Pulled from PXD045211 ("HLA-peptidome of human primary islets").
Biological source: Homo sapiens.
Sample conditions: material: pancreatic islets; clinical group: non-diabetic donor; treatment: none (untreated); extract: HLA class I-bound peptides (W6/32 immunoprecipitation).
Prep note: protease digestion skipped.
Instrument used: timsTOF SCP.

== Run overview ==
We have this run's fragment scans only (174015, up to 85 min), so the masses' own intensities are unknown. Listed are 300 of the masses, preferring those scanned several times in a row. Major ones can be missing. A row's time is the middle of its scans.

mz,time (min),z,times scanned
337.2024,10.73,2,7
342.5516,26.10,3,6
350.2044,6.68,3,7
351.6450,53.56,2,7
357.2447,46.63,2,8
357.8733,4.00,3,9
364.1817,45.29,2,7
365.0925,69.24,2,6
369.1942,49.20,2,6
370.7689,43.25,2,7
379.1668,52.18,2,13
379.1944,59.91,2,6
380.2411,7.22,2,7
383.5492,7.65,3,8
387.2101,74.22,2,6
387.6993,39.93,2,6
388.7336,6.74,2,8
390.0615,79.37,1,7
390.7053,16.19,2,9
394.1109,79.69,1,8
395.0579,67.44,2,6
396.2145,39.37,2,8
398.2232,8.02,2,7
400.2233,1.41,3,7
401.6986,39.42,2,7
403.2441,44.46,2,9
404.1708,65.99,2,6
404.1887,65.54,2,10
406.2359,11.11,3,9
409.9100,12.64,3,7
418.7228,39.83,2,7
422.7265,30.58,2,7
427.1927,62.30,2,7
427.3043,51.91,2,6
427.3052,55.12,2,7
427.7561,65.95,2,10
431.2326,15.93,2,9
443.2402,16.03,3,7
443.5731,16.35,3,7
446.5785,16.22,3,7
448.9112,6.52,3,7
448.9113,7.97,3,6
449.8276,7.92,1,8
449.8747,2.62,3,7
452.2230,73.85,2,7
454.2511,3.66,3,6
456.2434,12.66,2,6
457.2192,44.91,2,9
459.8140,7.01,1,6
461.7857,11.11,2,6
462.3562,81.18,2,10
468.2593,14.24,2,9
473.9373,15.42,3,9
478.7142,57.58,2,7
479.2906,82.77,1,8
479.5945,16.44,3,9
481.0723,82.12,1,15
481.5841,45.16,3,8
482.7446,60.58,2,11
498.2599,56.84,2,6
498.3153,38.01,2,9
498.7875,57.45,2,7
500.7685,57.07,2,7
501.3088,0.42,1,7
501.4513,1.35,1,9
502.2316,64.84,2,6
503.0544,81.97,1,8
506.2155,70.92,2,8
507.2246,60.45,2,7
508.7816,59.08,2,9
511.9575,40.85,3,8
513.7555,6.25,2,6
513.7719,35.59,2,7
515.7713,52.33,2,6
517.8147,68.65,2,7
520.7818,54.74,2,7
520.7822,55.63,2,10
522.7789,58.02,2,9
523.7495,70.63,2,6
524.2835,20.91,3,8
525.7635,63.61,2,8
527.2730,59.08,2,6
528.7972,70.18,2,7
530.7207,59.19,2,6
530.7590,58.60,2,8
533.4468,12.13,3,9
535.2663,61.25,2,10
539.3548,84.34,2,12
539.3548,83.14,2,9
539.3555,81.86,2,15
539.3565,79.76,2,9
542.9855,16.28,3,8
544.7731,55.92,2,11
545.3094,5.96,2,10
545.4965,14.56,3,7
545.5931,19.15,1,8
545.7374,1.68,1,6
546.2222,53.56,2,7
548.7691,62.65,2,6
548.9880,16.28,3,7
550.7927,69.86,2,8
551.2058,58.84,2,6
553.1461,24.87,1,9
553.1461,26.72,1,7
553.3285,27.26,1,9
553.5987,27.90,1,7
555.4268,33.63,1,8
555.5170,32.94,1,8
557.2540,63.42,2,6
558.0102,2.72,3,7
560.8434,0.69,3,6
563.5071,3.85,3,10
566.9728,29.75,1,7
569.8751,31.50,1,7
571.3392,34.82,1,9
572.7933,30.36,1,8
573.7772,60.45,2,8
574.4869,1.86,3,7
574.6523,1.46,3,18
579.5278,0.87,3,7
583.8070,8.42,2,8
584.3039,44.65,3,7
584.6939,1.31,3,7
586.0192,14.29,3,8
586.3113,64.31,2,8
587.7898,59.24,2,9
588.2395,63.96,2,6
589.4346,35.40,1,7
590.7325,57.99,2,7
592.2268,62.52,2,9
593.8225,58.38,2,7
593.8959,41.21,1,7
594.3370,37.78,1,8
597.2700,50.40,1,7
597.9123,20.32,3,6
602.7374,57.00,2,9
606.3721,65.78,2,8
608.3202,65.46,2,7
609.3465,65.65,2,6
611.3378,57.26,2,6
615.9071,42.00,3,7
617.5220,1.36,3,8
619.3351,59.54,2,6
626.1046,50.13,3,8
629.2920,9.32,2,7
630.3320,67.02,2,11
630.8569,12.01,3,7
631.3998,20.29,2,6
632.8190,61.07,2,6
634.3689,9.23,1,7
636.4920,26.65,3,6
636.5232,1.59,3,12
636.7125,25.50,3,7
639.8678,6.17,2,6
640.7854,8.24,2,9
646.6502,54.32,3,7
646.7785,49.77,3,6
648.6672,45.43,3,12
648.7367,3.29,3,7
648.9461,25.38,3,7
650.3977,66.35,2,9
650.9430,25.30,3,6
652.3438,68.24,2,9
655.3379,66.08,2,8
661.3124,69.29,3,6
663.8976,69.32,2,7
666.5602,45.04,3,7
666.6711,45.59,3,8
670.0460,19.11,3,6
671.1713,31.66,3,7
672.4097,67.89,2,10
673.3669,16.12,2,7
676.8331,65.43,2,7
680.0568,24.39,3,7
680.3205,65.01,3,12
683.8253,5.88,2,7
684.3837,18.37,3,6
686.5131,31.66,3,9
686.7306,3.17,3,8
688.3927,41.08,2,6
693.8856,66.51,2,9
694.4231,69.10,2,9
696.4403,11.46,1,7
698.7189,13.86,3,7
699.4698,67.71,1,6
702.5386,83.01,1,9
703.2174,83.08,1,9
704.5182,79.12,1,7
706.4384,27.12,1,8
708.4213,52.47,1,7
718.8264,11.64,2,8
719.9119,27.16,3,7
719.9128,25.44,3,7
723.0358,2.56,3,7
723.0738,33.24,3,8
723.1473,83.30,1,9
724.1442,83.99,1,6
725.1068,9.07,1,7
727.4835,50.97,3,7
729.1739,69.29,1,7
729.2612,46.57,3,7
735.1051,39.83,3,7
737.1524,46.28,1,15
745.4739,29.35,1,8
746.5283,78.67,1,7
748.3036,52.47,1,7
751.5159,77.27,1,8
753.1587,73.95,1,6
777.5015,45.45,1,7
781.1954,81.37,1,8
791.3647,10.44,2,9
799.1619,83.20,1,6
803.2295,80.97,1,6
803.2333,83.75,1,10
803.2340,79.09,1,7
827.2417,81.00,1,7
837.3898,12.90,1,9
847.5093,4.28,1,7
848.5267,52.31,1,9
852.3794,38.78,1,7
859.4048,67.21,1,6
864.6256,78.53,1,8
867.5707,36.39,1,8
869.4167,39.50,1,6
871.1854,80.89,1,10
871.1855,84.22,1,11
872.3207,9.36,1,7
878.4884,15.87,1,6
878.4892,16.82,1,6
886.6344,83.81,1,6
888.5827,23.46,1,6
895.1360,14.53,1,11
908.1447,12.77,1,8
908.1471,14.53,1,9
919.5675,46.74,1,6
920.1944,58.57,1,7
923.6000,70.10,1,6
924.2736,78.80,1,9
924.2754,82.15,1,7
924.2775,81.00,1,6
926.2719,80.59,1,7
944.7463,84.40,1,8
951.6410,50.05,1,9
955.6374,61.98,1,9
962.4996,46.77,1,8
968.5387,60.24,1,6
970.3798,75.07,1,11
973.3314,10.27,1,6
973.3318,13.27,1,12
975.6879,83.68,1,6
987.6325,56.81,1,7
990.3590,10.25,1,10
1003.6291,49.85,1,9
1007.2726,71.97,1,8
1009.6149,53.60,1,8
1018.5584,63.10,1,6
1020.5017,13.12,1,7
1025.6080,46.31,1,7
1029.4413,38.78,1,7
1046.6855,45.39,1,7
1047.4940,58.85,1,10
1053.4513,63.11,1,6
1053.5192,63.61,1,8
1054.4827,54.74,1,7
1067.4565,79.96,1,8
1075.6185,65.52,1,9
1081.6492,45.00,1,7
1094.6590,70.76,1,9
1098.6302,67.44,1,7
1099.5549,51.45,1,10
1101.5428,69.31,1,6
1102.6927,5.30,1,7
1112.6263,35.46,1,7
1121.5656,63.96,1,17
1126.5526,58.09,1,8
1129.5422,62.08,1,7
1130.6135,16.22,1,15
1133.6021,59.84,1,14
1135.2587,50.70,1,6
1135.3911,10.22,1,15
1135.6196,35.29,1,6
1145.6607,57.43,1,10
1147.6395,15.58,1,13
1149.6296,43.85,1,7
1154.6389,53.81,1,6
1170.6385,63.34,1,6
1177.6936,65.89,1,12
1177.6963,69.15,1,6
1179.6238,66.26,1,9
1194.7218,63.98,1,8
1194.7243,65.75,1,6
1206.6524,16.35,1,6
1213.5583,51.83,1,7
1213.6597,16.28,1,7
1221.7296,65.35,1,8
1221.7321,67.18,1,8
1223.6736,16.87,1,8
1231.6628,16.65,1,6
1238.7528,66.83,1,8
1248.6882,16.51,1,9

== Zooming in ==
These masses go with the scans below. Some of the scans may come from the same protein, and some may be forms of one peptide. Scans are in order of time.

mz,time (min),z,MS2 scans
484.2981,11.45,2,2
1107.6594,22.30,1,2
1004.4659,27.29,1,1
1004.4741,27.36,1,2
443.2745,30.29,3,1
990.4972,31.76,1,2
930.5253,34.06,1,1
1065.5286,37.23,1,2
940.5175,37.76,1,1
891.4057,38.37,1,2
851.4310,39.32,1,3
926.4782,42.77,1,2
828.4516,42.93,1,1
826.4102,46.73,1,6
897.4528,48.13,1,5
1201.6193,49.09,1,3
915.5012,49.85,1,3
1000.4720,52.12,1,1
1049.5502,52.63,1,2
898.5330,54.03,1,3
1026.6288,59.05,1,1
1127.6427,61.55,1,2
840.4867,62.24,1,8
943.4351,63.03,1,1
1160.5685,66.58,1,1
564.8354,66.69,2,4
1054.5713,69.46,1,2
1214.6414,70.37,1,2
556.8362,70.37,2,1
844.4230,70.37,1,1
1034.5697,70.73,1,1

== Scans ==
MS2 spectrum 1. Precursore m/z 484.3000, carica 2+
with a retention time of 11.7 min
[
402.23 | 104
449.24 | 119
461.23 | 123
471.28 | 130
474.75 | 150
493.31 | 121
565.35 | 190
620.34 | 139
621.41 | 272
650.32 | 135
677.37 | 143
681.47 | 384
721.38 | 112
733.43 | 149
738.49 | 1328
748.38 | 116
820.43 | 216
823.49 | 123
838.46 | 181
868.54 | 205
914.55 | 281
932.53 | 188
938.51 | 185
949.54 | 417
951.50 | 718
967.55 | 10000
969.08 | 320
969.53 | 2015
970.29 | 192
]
Assignments: 738.49 (y7); 681.47 (y6)
Best hit: TQGPPLKKV
P(correct): 0.85
Other contenders: none

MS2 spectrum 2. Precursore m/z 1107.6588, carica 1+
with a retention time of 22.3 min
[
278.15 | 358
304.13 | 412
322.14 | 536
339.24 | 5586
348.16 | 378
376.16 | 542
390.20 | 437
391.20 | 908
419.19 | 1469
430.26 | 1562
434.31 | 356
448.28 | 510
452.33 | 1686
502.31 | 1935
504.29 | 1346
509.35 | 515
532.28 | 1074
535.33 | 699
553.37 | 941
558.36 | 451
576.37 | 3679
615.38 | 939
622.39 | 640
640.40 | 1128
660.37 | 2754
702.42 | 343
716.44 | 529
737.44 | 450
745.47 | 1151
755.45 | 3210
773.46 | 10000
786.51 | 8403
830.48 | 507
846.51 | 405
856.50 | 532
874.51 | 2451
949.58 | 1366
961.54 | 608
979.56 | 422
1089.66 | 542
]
Assignments: 773.46 (b7); 576.37 (y5); 755.45 (b7-H2O); 660.37 (b6); 419.19 (b4); 504.29 (a5); 745.47 (a7); 532.28 (b5); 391.20 (a4); 1089.66 (precursor-H2O); 448.28 (y4); 348.16 (b3)
Best hit: FEAALKLVAF-[Amidated]
P(correct): 0.90
Other contenders: none

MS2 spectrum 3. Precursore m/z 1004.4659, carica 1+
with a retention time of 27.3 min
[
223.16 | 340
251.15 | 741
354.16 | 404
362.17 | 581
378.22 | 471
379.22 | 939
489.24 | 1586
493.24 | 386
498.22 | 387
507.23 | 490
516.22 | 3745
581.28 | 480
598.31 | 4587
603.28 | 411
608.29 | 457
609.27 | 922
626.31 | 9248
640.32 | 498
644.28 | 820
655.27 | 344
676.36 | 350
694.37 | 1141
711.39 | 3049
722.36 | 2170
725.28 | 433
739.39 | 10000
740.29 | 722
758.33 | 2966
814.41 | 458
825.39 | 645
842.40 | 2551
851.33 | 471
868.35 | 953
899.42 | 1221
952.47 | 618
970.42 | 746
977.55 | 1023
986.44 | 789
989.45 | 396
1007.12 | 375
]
Assignments: 739.39 (b6); 626.31 (b5); 598.31 (a5); 516.22 (y5); 711.39 (a6); 758.33 (y7); 842.40 (b7); 722.36 (b6-NH3); 489.24 (b4); 899.42 (b8); 379.22 (internal QHL); 609.27 (b5-NH3); 644.28 (y6); 986.44 (precursor-H2O); 251.15 (internal HL); 814.41 (a7); 354.16 (internal HLC); 493.24 (internal NQHL)
Best hit: FVNQHLCGS
P(correct): 0.99
Other contenders: none

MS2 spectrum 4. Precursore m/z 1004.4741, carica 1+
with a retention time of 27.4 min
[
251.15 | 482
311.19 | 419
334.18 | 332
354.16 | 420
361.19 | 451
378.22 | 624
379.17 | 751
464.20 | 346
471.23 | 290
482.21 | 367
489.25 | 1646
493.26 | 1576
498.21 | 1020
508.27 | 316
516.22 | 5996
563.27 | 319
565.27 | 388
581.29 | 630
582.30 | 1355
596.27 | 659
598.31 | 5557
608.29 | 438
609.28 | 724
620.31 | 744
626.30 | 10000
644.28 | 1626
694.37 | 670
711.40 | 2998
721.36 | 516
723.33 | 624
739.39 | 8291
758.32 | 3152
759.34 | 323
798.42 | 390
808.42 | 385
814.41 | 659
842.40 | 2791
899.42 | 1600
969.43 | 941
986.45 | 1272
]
Same precursor as scan 3 and at about the same time. The peaks in common include scan 3's b4, b5, b6, b7, b8, y5, y6 and y7.
Assignments: 626.30 (b5); 739.39 (b6); 516.22 (y5); 598.31 (a5); 758.32 (y7); 711.40 (a6); 842.40 (b7); 489.25 (b4); 644.28 (y6); 899.42 (b8); 493.26 (internal NQHL); 986.45 (precursor-H2O); 498.21 (y5-H2O); 379.17 (y4); 609.28 (b5-NH3); 814.41 (a7); 251.15 (internal HL); 361.19 (b3); 608.29 (b5-H2O); 354.16 (internal HLC); 482.21 (internal QHLC); 759.34 (y7 M+1)
Best hit: FVNQHLCGS
P(correct): 0.99
Other contenders: none

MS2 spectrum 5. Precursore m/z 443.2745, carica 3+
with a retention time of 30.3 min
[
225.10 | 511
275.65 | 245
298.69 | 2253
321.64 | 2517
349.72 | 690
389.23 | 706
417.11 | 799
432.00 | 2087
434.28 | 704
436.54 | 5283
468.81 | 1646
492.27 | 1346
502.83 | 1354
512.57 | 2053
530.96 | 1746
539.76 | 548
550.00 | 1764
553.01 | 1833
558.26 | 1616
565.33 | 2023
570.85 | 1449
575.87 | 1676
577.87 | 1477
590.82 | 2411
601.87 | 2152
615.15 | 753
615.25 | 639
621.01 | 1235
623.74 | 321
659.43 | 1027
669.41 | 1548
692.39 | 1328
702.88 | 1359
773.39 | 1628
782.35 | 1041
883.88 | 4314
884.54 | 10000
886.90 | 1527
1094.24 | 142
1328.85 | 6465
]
Assignments: none made
Best hit: none found

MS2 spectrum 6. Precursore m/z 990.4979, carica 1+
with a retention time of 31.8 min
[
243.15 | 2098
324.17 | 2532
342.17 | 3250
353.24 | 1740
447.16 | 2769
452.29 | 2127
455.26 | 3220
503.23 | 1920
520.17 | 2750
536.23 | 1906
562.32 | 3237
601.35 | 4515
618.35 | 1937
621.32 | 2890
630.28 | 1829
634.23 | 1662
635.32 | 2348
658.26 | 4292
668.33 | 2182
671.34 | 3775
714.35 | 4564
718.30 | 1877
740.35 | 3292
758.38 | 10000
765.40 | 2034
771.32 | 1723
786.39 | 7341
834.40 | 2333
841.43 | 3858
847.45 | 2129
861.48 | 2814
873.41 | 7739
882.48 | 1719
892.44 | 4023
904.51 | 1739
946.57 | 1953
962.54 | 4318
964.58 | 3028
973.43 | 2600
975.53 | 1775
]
Assignments: 758.38 (a7); 873.41 (b8); 786.39 (b7); 671.34 (y6); 342.17 (y3); 455.26 (y4); 324.17 (y3-H2O); 834.40 (y7); 536.23 (b5)
Best hit: GVYSELHSV
P(correct): 0.99
Other contenders: none

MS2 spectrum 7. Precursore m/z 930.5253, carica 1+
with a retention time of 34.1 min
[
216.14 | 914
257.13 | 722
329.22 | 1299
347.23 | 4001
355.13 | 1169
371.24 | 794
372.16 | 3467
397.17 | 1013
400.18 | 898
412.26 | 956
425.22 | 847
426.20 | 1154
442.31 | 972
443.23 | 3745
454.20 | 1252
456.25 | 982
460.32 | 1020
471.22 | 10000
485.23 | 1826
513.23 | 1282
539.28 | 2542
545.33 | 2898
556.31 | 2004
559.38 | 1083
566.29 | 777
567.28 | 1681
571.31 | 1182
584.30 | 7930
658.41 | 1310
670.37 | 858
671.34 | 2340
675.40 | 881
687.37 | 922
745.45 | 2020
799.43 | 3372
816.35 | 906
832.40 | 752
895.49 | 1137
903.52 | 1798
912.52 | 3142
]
Assignments: 471.22 (b5); 584.30 (b6); 347.23 (y3); 443.23 (a5); 372.16 (b4); 799.43 (b8); 912.52 (precursor-H2O); 671.34 (b7); 745.45 (y7); 556.31 (a6); 567.28 (b6-NH3); 329.22 (y3-H2O); 454.20 (b5-NH3); 355.13 (b4-NH3); 559.38 (y5); 460.32 (y4); 442.31 (y4-H2O); 216.14 (internal SK); 566.29 (b6-H2O); 257.13 (b3)
Best hit: GQADVISKL
P(correct): 0.98
Other contenders: none

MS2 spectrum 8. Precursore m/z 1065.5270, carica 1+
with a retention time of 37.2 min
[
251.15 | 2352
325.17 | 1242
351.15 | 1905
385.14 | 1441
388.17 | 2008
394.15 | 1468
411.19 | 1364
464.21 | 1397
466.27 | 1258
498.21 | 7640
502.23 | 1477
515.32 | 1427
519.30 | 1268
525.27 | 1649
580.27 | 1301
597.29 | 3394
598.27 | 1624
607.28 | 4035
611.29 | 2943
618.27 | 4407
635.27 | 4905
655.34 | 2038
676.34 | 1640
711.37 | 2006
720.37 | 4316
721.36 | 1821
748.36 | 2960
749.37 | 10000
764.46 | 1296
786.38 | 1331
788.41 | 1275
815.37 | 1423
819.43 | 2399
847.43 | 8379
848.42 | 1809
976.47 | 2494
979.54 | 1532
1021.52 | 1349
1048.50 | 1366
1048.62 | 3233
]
Assignments: 847.43 (b8); 498.21 (b5); 635.27 (b6); 720.37 (a7); 607.28 (a6); 748.36 (b7); 976.47 (b9); 819.43 (a8); 251.15 (b2); 655.34 (y6); 848.42 (b8 M+1); 385.14 (internal CGSH); 815.37 (y8); 1048.50 (precursor-NH3); 411.19 (b4)
Best hit: HLCGSHLVEA
P(correct): 0.99
Other contenders: none

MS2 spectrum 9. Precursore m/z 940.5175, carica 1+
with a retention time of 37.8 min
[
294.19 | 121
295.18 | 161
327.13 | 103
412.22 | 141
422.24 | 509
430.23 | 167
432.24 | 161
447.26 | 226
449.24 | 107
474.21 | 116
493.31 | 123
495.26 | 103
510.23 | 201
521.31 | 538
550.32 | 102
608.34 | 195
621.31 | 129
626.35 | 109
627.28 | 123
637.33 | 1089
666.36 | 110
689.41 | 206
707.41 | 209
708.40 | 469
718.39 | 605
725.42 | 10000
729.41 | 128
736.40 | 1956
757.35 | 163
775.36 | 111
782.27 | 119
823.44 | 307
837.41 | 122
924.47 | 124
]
Assignments: 725.42 (y7); 736.40 (b7); 637.33 (b6); 718.39 (b7-H2O); 521.31 (internal PPVQV); 422.24 (internal QPPV); 708.40 (y7-NH3); 823.44 (b8); 707.41 (y7-H2O); 608.34 (internal PPVQVS); 432.24 (y4); 294.19 (internal PPV)
Best hit: SQPPVQVSV
P(correct): 0.98
Other contenders: none

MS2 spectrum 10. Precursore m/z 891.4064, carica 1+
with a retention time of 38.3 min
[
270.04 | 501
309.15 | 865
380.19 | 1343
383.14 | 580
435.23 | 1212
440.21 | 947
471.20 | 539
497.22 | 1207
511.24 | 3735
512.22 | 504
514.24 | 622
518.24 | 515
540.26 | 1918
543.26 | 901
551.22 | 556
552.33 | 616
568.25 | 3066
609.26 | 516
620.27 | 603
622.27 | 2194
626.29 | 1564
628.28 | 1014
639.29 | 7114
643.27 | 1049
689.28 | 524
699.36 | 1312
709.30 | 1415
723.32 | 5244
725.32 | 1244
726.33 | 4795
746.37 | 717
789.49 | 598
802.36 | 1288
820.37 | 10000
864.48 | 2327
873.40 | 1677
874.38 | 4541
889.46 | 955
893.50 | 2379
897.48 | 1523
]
Assignments: 820.37 (y8); 639.29 (b7); 723.32 (y7); 726.33 (b8); 874.38 (precursor-NH3); 511.24 (b5); 568.25 (b6); 622.27 (b7-NH3); 540.26 (a6); 873.40 (precursor-H2O); 709.30 (b8-NH3); 380.19 (b4); 802.36 (y8-H2O); 497.22 (internal PPNMG); 309.15 (internal PPN); 551.22 (b6-NH3); 471.20 (internal PNMGA); 512.22 (y5)
Best hit: APPNMGASF
P(correct): 0.99
Other contenders: none

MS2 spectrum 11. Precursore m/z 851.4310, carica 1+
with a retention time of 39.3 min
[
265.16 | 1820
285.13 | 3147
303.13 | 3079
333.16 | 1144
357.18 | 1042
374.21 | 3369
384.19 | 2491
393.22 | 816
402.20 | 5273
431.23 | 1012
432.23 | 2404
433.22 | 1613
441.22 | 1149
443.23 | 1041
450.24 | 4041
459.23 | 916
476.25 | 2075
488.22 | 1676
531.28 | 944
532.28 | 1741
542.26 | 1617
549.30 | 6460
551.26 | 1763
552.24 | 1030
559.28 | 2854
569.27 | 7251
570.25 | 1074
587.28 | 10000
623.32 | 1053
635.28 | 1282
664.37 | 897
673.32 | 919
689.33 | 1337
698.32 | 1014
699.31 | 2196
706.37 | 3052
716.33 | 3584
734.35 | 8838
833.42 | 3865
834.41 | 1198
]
Assignments: 587.28 (b7); 734.35 (b8); 569.27 (b7-H2O); 549.30 (y5); 402.20 (b5); 450.24 (y4); 833.42 (precursor-H2O); 374.21 (a5); 285.13 (b4-H2O); 303.13 (b4); 706.37 (a8); 559.28 (a7); 384.19 (b5-H2O); 432.23 (y4-H2O); 265.16 (y2); 532.28 (y5-NH3); 433.22 (y4-NH3); 834.41 (precursor-NH3); 441.22 (b6-H2O); 333.16 (internal GQF); 570.25 (b7-NH3); 431.23 (a6); 459.23 (b6); 393.22 (y3)
Best hit: GSSAVGQFV
P(correct): 0.99
Other contenders: none

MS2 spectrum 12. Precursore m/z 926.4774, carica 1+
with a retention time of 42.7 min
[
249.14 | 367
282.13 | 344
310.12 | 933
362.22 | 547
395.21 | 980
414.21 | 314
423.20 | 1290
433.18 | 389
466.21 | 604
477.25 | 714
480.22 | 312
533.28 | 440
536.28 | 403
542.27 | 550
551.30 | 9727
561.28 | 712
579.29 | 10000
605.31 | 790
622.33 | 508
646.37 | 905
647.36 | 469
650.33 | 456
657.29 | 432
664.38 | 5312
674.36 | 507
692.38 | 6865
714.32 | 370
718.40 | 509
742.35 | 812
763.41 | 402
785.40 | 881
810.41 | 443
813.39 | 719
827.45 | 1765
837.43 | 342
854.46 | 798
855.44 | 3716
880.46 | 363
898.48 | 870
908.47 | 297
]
Assignments: 579.29 (b6); 551.30 (a6); 692.38 (b7); 664.38 (a7); 855.44 (y8); 423.20 (b4); 395.21 (a4); 605.31 (y6); 561.28 (b6-H2O); 674.36 (b7-H2O); 837.43 (y8-H2O); 480.22 (b5); 908.47 (precursor-H2O)
Best hit: AYSTGVLCL
P(correct): 0.95
Other contenders: none

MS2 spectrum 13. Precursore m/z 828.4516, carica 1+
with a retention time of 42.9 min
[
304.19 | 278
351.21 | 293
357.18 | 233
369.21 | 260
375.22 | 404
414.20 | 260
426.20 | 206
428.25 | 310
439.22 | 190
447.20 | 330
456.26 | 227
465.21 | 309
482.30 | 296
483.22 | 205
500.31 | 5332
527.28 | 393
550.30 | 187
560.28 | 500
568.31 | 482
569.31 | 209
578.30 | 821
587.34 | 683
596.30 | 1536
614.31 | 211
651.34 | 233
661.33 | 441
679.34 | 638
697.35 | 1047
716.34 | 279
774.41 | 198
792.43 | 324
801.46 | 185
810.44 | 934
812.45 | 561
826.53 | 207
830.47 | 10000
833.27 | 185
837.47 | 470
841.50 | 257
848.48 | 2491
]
Assignments: 500.31 (y5); 596.30 (b7); 697.35 (b8); 810.44 (precursor-H2O); 578.30 (b7-H2O); 587.34 (y6); 679.34 (b8-H2O); 568.31 (a7); 465.21 (b6-H2O); 482.30 (y5-H2O); 369.21 (internal PGLT); 569.31 (a7 M+1); 426.20 (b5); 483.22 (b6)
Best hit: GPSSPGLTL
P(correct): 0.99
Other contenders: none

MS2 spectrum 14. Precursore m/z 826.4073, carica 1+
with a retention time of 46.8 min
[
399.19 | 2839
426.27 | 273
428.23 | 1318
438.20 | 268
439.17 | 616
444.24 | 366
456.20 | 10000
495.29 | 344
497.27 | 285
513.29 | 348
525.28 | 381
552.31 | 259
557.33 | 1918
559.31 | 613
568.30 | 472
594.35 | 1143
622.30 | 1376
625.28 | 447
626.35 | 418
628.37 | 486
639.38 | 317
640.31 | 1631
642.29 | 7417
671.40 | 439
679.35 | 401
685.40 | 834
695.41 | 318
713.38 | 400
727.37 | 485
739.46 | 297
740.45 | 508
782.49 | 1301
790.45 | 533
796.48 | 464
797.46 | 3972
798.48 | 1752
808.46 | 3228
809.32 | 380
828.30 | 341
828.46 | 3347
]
Assignments: 642.29 (y6); 399.19 (y4); 640.31 (b6); 622.30 (b6-H2O); 428.23 (b4); 525.28 (b5); 438.20 (y5-H2O)
Best hit: ALWGPDPA
P(correct): 0.99
Other contenders: none

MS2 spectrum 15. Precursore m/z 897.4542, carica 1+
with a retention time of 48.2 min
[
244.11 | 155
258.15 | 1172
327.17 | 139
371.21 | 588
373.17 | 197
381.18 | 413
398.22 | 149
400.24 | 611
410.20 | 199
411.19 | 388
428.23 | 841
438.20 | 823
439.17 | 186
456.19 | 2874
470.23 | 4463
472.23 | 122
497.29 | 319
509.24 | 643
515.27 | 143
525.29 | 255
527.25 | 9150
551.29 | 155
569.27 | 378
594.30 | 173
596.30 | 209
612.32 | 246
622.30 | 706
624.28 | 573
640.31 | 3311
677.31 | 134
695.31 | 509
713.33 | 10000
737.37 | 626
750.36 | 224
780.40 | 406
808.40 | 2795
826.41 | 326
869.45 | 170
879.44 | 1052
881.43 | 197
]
Against scan 14, this peptide measures about 71.05 Da heavier. Recurring here: scan 14's b4, b5 and b6. Shifted by that mass: scan 14's y4 to 470.23 (y5 here), y6 to 713.33 (y7 here).
Assignments: 713.33 (y7); 527.25 (y6); 470.23 (y5); 640.31 (b6); 456.19 (internal WGPD); 808.40 (b8); 258.15 (y3); 879.44 (precursor-H2O); 428.23 (b4); 622.30 (b6-H2O); 509.24 (y6-H2O); 737.37 (b7); 400.24 (a4); 371.21 (b3); 695.31 (y7-H2O); 381.18 (internal PDPA); 780.40 (a8); 826.41 (y8); 497.29 (a5); 525.29 (b5); 612.32 (a6); 373.17 (y4); 244.11 (internal WG)
Best hit: ALWGPDPAA
P(correct): 0.99
Other contenders: none

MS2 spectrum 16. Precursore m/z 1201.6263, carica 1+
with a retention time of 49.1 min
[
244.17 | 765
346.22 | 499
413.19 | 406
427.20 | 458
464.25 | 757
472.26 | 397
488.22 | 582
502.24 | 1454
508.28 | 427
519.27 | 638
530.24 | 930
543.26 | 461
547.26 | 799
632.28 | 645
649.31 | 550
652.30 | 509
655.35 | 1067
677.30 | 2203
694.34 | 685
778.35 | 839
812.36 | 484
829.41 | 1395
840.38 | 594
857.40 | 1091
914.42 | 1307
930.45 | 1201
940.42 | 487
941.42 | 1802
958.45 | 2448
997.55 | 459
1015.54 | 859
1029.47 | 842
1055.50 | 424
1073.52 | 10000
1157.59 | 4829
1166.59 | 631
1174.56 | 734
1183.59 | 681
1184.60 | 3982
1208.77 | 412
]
Assignments: 1184.60 (precursor-NH3); 958.45 (b8); 677.30 (b6-NH3); 941.42 (b8-NH3); 829.41 (a7); 930.45 (a8); 857.40 (b7); 655.35 (y5); 530.24 (b5-NH3); 1015.54 (y8); 547.26 (b5); 244.17 (y2); 694.34 (b6); 1183.59 (precursor-H2O); 519.27 (a5); 840.38 (b7-NH3); 940.42 (b8-H2O); 997.55 (y8-H2O); 508.28 (y4); 1055.50 (b9)
Best hit: GERGFFYTPK
P(correct): 0.90
Other contenders: none

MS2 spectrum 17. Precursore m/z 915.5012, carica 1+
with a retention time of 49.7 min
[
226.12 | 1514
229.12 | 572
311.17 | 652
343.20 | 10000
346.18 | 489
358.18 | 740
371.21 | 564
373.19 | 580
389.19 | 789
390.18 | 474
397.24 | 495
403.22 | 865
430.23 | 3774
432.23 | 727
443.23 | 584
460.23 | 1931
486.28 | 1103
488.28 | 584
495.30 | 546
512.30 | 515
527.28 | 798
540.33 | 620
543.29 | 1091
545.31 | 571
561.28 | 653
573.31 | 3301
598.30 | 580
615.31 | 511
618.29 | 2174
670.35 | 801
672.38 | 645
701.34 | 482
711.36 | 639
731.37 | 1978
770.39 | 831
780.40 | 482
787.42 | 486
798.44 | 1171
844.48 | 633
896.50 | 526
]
Assignments: 343.20 (y3); 430.23 (y4); 573.31 (b5); 226.12 (b2); 798.44 (b7); 486.28 (b4); 670.35 (b6); 672.38 (y6-H2O); 373.19 (b3); 545.31 (a5); 780.40 (b7-H2O)
Best hit: PQFISPQV
P(correct): 0.50
Other contenders: ALIGMSPQV (prob. 0.40)

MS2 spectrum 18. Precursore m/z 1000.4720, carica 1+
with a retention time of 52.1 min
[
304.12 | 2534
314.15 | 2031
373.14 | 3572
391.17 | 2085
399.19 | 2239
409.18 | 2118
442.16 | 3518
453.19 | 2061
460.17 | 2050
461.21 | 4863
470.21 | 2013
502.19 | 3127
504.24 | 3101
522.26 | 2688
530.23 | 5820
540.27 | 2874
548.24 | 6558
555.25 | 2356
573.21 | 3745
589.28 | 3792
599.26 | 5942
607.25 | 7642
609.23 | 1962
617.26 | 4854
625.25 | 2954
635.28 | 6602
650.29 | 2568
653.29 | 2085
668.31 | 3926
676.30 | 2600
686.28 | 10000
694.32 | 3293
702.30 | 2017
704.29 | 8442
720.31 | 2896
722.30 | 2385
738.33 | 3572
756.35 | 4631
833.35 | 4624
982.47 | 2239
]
Assignments: 704.29 (b7-H2O); 635.28 (b6); 548.24 (b5); 530.23 (b5-H2O); 461.21 (b4); 617.26 (b6-H2O); 756.35 (y7); 738.33 (y7-H2O); 694.32 (a7); 540.27 (y5); 522.26 (y5-H2O); 304.12 (internal SES); 722.30 (b7); 982.47 (precursor-H2O); 409.18 (internal SSSF)
Best hit: MLSESSSFL
P(correct): 0.99
Other contenders: none

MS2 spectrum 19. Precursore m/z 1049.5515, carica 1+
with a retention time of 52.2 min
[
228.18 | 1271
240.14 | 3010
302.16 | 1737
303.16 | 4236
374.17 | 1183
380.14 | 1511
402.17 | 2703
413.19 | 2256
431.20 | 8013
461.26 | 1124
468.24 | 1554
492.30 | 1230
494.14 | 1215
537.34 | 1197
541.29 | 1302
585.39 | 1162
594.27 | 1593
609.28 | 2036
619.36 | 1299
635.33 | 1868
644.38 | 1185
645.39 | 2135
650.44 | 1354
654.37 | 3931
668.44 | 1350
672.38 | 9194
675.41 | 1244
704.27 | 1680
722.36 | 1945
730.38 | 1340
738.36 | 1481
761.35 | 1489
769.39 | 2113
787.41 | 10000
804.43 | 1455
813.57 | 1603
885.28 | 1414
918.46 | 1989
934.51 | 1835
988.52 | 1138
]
Assignments: 787.41 (b7); 672.38 (b6); 431.20 (b4); 654.37 (b6-H2O); 413.19 (b4-H2O); 769.39 (b7-H2O); 918.46 (b8); 302.16 (b3); 730.38 (y6-H2O); 541.29 (b5-H2O); 619.36 (y5); 644.38 (a6)
Best hit: GMLEKIDMI
P(correct): 0.99
Other contenders: none

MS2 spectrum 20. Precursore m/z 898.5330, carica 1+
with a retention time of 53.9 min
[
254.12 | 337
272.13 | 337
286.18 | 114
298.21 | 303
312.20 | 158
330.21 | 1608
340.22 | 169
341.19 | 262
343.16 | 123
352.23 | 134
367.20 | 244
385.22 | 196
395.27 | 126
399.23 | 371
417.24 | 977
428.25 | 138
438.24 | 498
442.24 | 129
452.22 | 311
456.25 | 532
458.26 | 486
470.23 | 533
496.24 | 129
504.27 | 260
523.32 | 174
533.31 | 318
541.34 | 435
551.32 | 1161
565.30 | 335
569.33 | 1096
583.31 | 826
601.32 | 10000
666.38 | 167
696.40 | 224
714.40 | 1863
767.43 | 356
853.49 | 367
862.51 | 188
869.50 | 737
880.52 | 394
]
Assignments: 601.32 (y6); 714.40 (y7); 330.21 (y3); 551.32 (b6-H2O); 569.33 (b6); 417.24 (y4); 583.31 (y6-H2O); 470.23 (internal PSSPT); 541.34 (a6); 880.52 (precursor-H2O); 399.23 (y4-H2O); 767.43 (b8); 272.13 (internal PSS); 254.12 (internal PSS-H2O); 298.21 (b3); 504.27 (y5); 696.40 (y7-H2O); 666.38 (b7); 312.20 (y3-H2O); 395.27 (b4)
Best hit: ALLPSSPTL
P(correct): 0.99
Other contenders: none

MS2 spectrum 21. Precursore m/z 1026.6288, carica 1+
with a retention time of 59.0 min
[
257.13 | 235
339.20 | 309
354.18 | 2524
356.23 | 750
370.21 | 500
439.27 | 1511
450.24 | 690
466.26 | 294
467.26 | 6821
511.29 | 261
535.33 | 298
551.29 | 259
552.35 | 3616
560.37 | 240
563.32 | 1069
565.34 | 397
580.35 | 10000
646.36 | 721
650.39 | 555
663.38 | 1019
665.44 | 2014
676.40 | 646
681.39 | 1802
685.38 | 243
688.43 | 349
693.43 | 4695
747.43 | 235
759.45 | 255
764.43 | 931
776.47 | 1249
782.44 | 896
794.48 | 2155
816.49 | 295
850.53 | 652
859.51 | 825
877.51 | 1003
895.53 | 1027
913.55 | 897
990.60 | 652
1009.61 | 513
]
Assignments: 580.35 (b5); 467.26 (b4); 693.43 (b6); 552.35 (a5); 354.18 (internal PQQ); 794.48 (b7); 665.44 (a6); 681.39 (internal PQQLLT); 439.27 (a4); 776.47 (b7-H2O); 563.32 (b5-NH3); 895.53 (b8); 877.51 (b8-H2O); 913.55 (y8); 450.24 (b4-NH3); 676.40 (b6-NH3); 370.21 (internal QQL); 688.43 (y6); 339.20 (b3); 816.49 (y7); 560.37 (y5); 257.13 (internal QQ)
Best hit: IPQQLLTTL
P(correct): 0.99
Other contenders: none

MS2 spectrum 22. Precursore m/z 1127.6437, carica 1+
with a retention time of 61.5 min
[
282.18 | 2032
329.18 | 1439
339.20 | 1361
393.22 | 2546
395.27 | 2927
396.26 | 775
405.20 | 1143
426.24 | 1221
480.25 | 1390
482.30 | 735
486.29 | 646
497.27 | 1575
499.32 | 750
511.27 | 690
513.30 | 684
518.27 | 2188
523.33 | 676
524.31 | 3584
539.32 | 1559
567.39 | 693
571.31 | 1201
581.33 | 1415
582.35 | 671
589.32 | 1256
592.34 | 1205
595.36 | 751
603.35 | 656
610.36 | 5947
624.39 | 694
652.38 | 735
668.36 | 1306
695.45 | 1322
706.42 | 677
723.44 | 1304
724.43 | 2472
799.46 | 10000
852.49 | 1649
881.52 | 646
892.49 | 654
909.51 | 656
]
Assignments: 799.46 (y8); 610.36 (b6); 524.31 (internal PLALE); 395.27 (internal PLAL); 518.27 (y5); 282.18 (internal PLA); 852.49 (b8); 539.32 (b5); 329.18 (b3); 581.33 (internal PLALEG); 339.20 (internal LQP); 695.45 (a7); 723.44 (b7); 589.32 (y6); 426.24 (b4); 592.34 (b6-H2O); 571.31 (y6-H2O); 405.20 (y4); 706.42 (b7-NH3); 909.51 (b9); 892.49 (b9-NH3); 881.52 (a9)
Best hit: SLQPLALEGSL
P(correct): 0.99
Other contenders: none

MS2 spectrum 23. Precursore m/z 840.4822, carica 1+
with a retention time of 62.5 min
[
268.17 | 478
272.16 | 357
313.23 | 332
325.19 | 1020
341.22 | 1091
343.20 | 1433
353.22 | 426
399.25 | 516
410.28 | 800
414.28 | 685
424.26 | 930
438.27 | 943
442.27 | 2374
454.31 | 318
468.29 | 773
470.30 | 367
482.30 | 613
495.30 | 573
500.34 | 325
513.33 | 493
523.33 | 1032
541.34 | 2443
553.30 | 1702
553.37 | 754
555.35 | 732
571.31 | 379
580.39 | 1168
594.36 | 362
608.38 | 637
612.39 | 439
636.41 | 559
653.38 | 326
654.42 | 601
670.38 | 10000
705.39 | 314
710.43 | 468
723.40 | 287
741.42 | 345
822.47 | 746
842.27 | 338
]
Assignments: 670.38 (y7); 553.30 (internal PGLGLD); 580.39 (a7); 341.22 (internal GLGL); 325.19 (b4); 438.27 (b5); 410.28 (a5); 822.47 (precursor-H2O); 608.38 (b7); 495.30 (b6); 268.17 (b3); 705.39 (b8-H2O); 723.40 (b8)
Best hit: GLPGLGLDV
P(correct): 0.99
Other contenders: none

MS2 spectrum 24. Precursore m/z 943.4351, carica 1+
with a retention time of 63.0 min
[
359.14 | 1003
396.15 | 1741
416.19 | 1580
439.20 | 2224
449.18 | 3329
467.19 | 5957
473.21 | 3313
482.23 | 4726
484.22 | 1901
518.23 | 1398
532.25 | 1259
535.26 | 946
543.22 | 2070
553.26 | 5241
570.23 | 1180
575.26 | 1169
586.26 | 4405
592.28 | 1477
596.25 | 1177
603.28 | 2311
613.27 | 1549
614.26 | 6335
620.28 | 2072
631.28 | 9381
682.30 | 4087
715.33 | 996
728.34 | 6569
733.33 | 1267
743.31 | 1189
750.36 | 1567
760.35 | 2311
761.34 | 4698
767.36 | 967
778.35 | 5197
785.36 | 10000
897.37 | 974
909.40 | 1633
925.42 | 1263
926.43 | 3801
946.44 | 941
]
Assignments: 785.36 (y7); 631.28 (b7); 728.34 (y6); 614.26 (b7-NH3); 467.19 (b6-NH3); 778.35 (b8); 761.34 (b8-NH3); 760.35 (b8-H2O); 484.22 (b6); 416.19 (internal PGNF); 750.36 (a8); 613.27 (b7-H2O); 925.42 (precursor-H2O)
Best hit: ASGPGNFFF
P(correct): 0.99
Other contenders: none

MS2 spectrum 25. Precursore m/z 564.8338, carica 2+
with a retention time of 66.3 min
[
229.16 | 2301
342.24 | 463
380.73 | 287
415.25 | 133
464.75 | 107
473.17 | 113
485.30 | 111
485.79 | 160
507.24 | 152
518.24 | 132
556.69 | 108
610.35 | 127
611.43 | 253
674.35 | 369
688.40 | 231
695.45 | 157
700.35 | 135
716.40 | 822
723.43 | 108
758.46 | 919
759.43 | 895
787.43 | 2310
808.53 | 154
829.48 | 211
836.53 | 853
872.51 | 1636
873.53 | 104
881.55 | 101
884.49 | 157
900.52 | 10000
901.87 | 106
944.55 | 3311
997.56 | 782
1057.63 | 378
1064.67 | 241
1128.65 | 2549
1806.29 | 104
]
Assignments: 900.52 (b7); 944.55 (y7); 1128.65 (precursor); 787.43 (b6); 229.16 (y2); 872.51 (a7); 758.46 (y6); 759.43 (a6); 836.53 (b7-CH4SO); 997.56 (b8); 342.24 (y3); 1057.63 (y8); 674.35 (b5); 611.43 (y5); 518.24 (b4); 610.35 (b5-CH4SO); 723.43 (b6-CH4SO); 873.53 (a7 M+1)
Best hit: ALWM[Oxidation]RLLPL
P(correct): 0.99
Other contenders: none

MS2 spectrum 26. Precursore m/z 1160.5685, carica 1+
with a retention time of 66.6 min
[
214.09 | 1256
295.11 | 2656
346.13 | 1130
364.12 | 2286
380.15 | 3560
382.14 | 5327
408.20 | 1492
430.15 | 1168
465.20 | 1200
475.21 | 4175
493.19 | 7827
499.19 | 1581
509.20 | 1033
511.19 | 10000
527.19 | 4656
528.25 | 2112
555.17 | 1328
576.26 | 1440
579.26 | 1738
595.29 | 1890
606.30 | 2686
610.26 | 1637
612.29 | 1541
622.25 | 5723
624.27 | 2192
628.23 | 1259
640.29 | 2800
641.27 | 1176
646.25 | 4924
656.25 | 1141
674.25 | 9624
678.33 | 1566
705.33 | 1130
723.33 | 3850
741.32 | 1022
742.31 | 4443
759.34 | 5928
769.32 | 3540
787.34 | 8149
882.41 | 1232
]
Assignments: 511.19 (b4); 674.25 (b5); 787.34 (b6); 759.34 (a6); 382.14 (b3); 646.25 (a5); 723.33 (b6-CH4SO); 380.15 (internal SEY); 769.32 (b6-H2O); 295.11 (b2); 364.12 (internal M[Oxidation]SE); 610.26 (b5-CH4SO); 882.41 (b7-H2O); 656.25 (b5-H2O)
Best hit: FM[Oxidation]SEYLIEL
P(correct): 0.99
Other contenders: none

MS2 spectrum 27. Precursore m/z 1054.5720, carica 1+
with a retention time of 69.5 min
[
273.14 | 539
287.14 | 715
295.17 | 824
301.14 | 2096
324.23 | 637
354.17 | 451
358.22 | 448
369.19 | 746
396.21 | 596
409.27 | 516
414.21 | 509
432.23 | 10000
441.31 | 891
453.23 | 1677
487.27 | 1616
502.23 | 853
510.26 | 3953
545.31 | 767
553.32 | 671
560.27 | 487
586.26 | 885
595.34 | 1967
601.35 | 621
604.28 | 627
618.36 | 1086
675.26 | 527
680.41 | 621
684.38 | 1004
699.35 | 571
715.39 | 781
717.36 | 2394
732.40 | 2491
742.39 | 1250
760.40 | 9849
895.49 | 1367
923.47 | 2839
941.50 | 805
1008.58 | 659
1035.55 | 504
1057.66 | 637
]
Assignments: 432.23 (y3); 760.40 (b7); 510.26 (b5); 923.47 (b8); 732.40 (a7); 717.36 (y6); 301.14 (internal HY); 453.23 (b4); 742.39 (b7-H2O); 295.17 (y2); 545.31 (y4); 699.35 (y6-H2O); 273.14 (internal HY-CO); 414.21 (y3-H2O)
Best hit: [Gln->pyro-Glu]-QILDGIHYL
P(correct): 0.99
Other contenders: none

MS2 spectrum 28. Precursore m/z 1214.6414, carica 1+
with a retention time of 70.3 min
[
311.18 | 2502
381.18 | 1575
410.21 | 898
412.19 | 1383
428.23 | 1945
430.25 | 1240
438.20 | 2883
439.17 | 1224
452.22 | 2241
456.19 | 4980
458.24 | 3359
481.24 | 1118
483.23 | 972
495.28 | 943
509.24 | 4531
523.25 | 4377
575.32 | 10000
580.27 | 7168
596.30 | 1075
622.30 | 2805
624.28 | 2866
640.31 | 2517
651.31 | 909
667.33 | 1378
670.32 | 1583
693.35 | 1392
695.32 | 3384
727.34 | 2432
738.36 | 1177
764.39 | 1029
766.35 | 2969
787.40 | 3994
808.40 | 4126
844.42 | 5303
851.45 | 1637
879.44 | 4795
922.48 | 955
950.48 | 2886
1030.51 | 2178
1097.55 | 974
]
Relative to scan 15, the neutral mass is about 317.19 Da heavier. The peaks in common include scan 15's b4, b6 and b8. Shifted by that mass: that scan's y5 to 787.40 (y8 here), y6 to 844.42 (y9 here), y7 to 1030.51 (y10 here).
Assignments: 575.32 (y6); 844.42 (y9); 456.19 (internal WGPD); 879.44 (b9); 523.25 (internal PDPAAA); 808.40 (b8); 787.40 (y8); 458.24 (internal PAAAF); 950.48 (b10); 622.30 (b6-H2O); 640.31 (b6); 311.18 (internal PAAA); 452.22 (internal PDPAA); 1030.51 (y10); 428.23 (b4); 851.45 (a9); 381.18 (internal PDPA); 1097.55 (b11); 922.48 (a10)
Best hit: ALWGPDPAAAFV
P(correct): 0.99
Other contenders: none

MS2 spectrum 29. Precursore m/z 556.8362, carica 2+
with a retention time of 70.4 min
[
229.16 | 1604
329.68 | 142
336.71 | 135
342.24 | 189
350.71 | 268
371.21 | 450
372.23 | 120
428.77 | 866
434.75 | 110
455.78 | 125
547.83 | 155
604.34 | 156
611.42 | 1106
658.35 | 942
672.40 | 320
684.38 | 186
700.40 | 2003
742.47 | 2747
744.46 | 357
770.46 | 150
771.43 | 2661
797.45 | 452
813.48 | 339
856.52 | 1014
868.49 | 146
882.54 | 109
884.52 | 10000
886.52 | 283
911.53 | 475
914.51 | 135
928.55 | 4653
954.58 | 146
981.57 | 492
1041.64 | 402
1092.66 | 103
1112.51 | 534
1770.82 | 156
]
Against scan 25, this peptide measures about 16.00 Da lighter. The peaks in common include that scan's y2, y3 and y5. Shifted by that mass: that scan's b5 to 658.35, b6 to 771.43, b7 to 884.52, b8 to 981.57, y6 to 742.47.
Assignments: 884.52 (b7); 928.55 (y7); 742.47 (y6); 771.43 (b6); 229.16 (y2); 611.42 (y5); 856.52 (a7); 658.35 (b5); 981.57 (b8); 911.53 (y7-NH3); 371.21 (b3); 1041.64 (y8); 342.24 (y3); 547.83 (precursor-H2O++); 329.68 (b5++)
Best hit: ALWMRLLPL
P(correct): 0.99
Other contenders: none

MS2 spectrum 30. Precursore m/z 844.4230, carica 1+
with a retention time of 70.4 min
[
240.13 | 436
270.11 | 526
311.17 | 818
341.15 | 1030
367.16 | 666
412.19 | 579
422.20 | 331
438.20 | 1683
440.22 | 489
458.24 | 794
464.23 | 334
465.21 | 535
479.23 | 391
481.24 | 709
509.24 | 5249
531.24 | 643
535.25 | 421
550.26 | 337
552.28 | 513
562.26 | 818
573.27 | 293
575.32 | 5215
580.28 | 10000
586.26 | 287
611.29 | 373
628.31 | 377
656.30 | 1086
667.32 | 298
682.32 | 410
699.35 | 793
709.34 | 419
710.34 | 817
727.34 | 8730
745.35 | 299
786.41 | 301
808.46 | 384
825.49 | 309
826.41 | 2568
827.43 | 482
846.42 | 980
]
Assignments: 580.28 (b7); 727.34 (b8); 509.24 (b6); 575.32 (y6); 826.41 (precursor-H2O); 438.20 (b5); 311.17 (internal PAAA); 562.26 (b7-H2O); 458.24 (internal PAAAF); 699.35 (a8); 481.24 (a6); 367.16 (b4); 270.11 (b3); 552.28 (a7); 827.43 (precursor-H2O M+1); 240.13 (internal PAA); 709.34 (b8-H2O)
Best hit: GPDPAAAFV
P(correct): 0.99
Other contenders: none

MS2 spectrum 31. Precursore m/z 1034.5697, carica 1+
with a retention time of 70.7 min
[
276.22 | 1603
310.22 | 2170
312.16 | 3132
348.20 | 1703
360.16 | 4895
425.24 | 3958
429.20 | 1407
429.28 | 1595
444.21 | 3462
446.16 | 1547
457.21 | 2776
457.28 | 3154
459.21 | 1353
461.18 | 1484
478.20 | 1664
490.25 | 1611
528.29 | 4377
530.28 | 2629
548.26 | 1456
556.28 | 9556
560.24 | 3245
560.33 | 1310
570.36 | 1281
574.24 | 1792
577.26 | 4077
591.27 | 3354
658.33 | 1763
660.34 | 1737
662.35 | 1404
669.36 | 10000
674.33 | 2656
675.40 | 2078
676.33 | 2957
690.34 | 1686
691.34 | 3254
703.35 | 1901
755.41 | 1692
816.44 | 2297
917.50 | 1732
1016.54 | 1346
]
Assignments: 669.36 (b6); 556.28 (b5); 360.16 (b3); 528.29 (a5); 425.24 (internal DPVI); 457.28 (internal PVIF); 312.16 (internal DPV); 457.21 (b4); 816.44 (b7); 310.22 (internal PVI); 675.40 (y6); 917.50 (b8); 348.20 (y3-H2O); 1016.54 (precursor-H2O); 560.33 (y5-H2O)
Best hit: LMDPVIFTV
P(correct): 0.99
Other contenders: none

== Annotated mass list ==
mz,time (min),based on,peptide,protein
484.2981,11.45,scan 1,TQGPPLKKV,CDK8
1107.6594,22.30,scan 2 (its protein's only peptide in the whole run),FEAALKLVAF-[Amidated],CACNA1H (rests on one peptide)
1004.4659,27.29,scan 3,FVNQHLCGS,INS (or a close relative)
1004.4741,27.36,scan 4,FVNQHLCGS,INS (or a close relative)
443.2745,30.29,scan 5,unlabelled,-
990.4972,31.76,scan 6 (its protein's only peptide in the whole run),GVYSELHSV,PAN2 (rests on one peptide)
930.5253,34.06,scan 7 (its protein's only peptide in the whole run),GQADVISKL,SLC9A8 (rests on one peptide)
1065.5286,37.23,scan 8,HLCGSHLVEA,INS (or a close relative)
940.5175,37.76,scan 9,SQPPVQVSV,CDK12
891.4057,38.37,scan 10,APPNMGASF,RBM12
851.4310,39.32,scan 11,GSSAVGQFV,BRF1
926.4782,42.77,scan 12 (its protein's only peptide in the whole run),AYSTGVLCL,HELQ (rests on one peptide)
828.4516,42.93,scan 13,GPSSPGLTL,PTOV1
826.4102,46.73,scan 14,ALWGPDPA,INS (or a close relative)
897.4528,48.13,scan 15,ALWGPDPAA,INS (or a close relative)
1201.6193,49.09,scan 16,GERGFFYTPK,INS (or a close relative)
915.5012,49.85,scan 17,PQFISPQV (uncertain),-
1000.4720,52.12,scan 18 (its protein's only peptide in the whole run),MLSESSSFL,C1GALT1C1 (rests on one peptide)
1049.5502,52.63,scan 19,GMLEKIDMI,RBM12
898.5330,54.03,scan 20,ALLPSSPTL,BRF1
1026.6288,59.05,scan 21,IPQQLLTTL,PTOV1 (or a close relative)
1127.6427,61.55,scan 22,SLQPLALEGSL,INS
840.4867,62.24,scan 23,GLPGLGLDV,RBM12
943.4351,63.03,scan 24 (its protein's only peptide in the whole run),ASGPGNFFF,DNAJC7 (rests on one peptide)
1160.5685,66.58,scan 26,FM[Oxidation]SEYLIEL,TDRD7
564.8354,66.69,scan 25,ALWM[Oxidation]RLLPL,INS (or a close relative)
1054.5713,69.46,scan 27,[Gln->pyro-Glu]-QILDGIHYL,CDK8 (or a close relative)
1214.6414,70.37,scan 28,ALWGPDPAAAFV,INS (or a close relative)
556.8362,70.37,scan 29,ALWMRLLPL,INS (or a close relative)
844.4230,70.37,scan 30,GPDPAAAFV,INS (or a close relative)
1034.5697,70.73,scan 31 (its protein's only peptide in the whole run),LMDPVIFTV,ADGRL1 (rests on one peptide)

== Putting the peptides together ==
- Scans 1 and 27: 2 peptides of Cyclin-dependent kinase 8 (CDK8, P49336). These scans cover residues 134-142 and 396-404 of its 464 residues. 1 of the peptides could also come from a close relative.
- Scans 3, 4, 8, 14, 15, 16, 22, 25, 28, 29 and 30: 9 peptides of Insulin (INS, P01308). These scans cover residues 2-10, 15-38, 44-53 and 76-86 of its 110 residues. 8 of the peptides could also come from a close relative.
- Scans 10, 19 and 23: 3 peptides of RNA-binding protein 12 (RBM12, Q9NTZ6). These scans cover residues 158-166, 509-517 and 761-769 of its 932 residues.
- Scans 11 and 20: 2 peptides of Transcription factor IIIB 90 kDa subunit (BRF1, Q92994). These scans cover residues 50-58 and 609-617 of its 677 residues.
- Scans 13 and 21: 2 peptides of Prostate tumor-overexpressed gene 1 protein (PTOV1, Q86YD1). These scans cover residues 70-78 and 145-153 of its 416 residues. 1 of the peptides could also come from a close relative.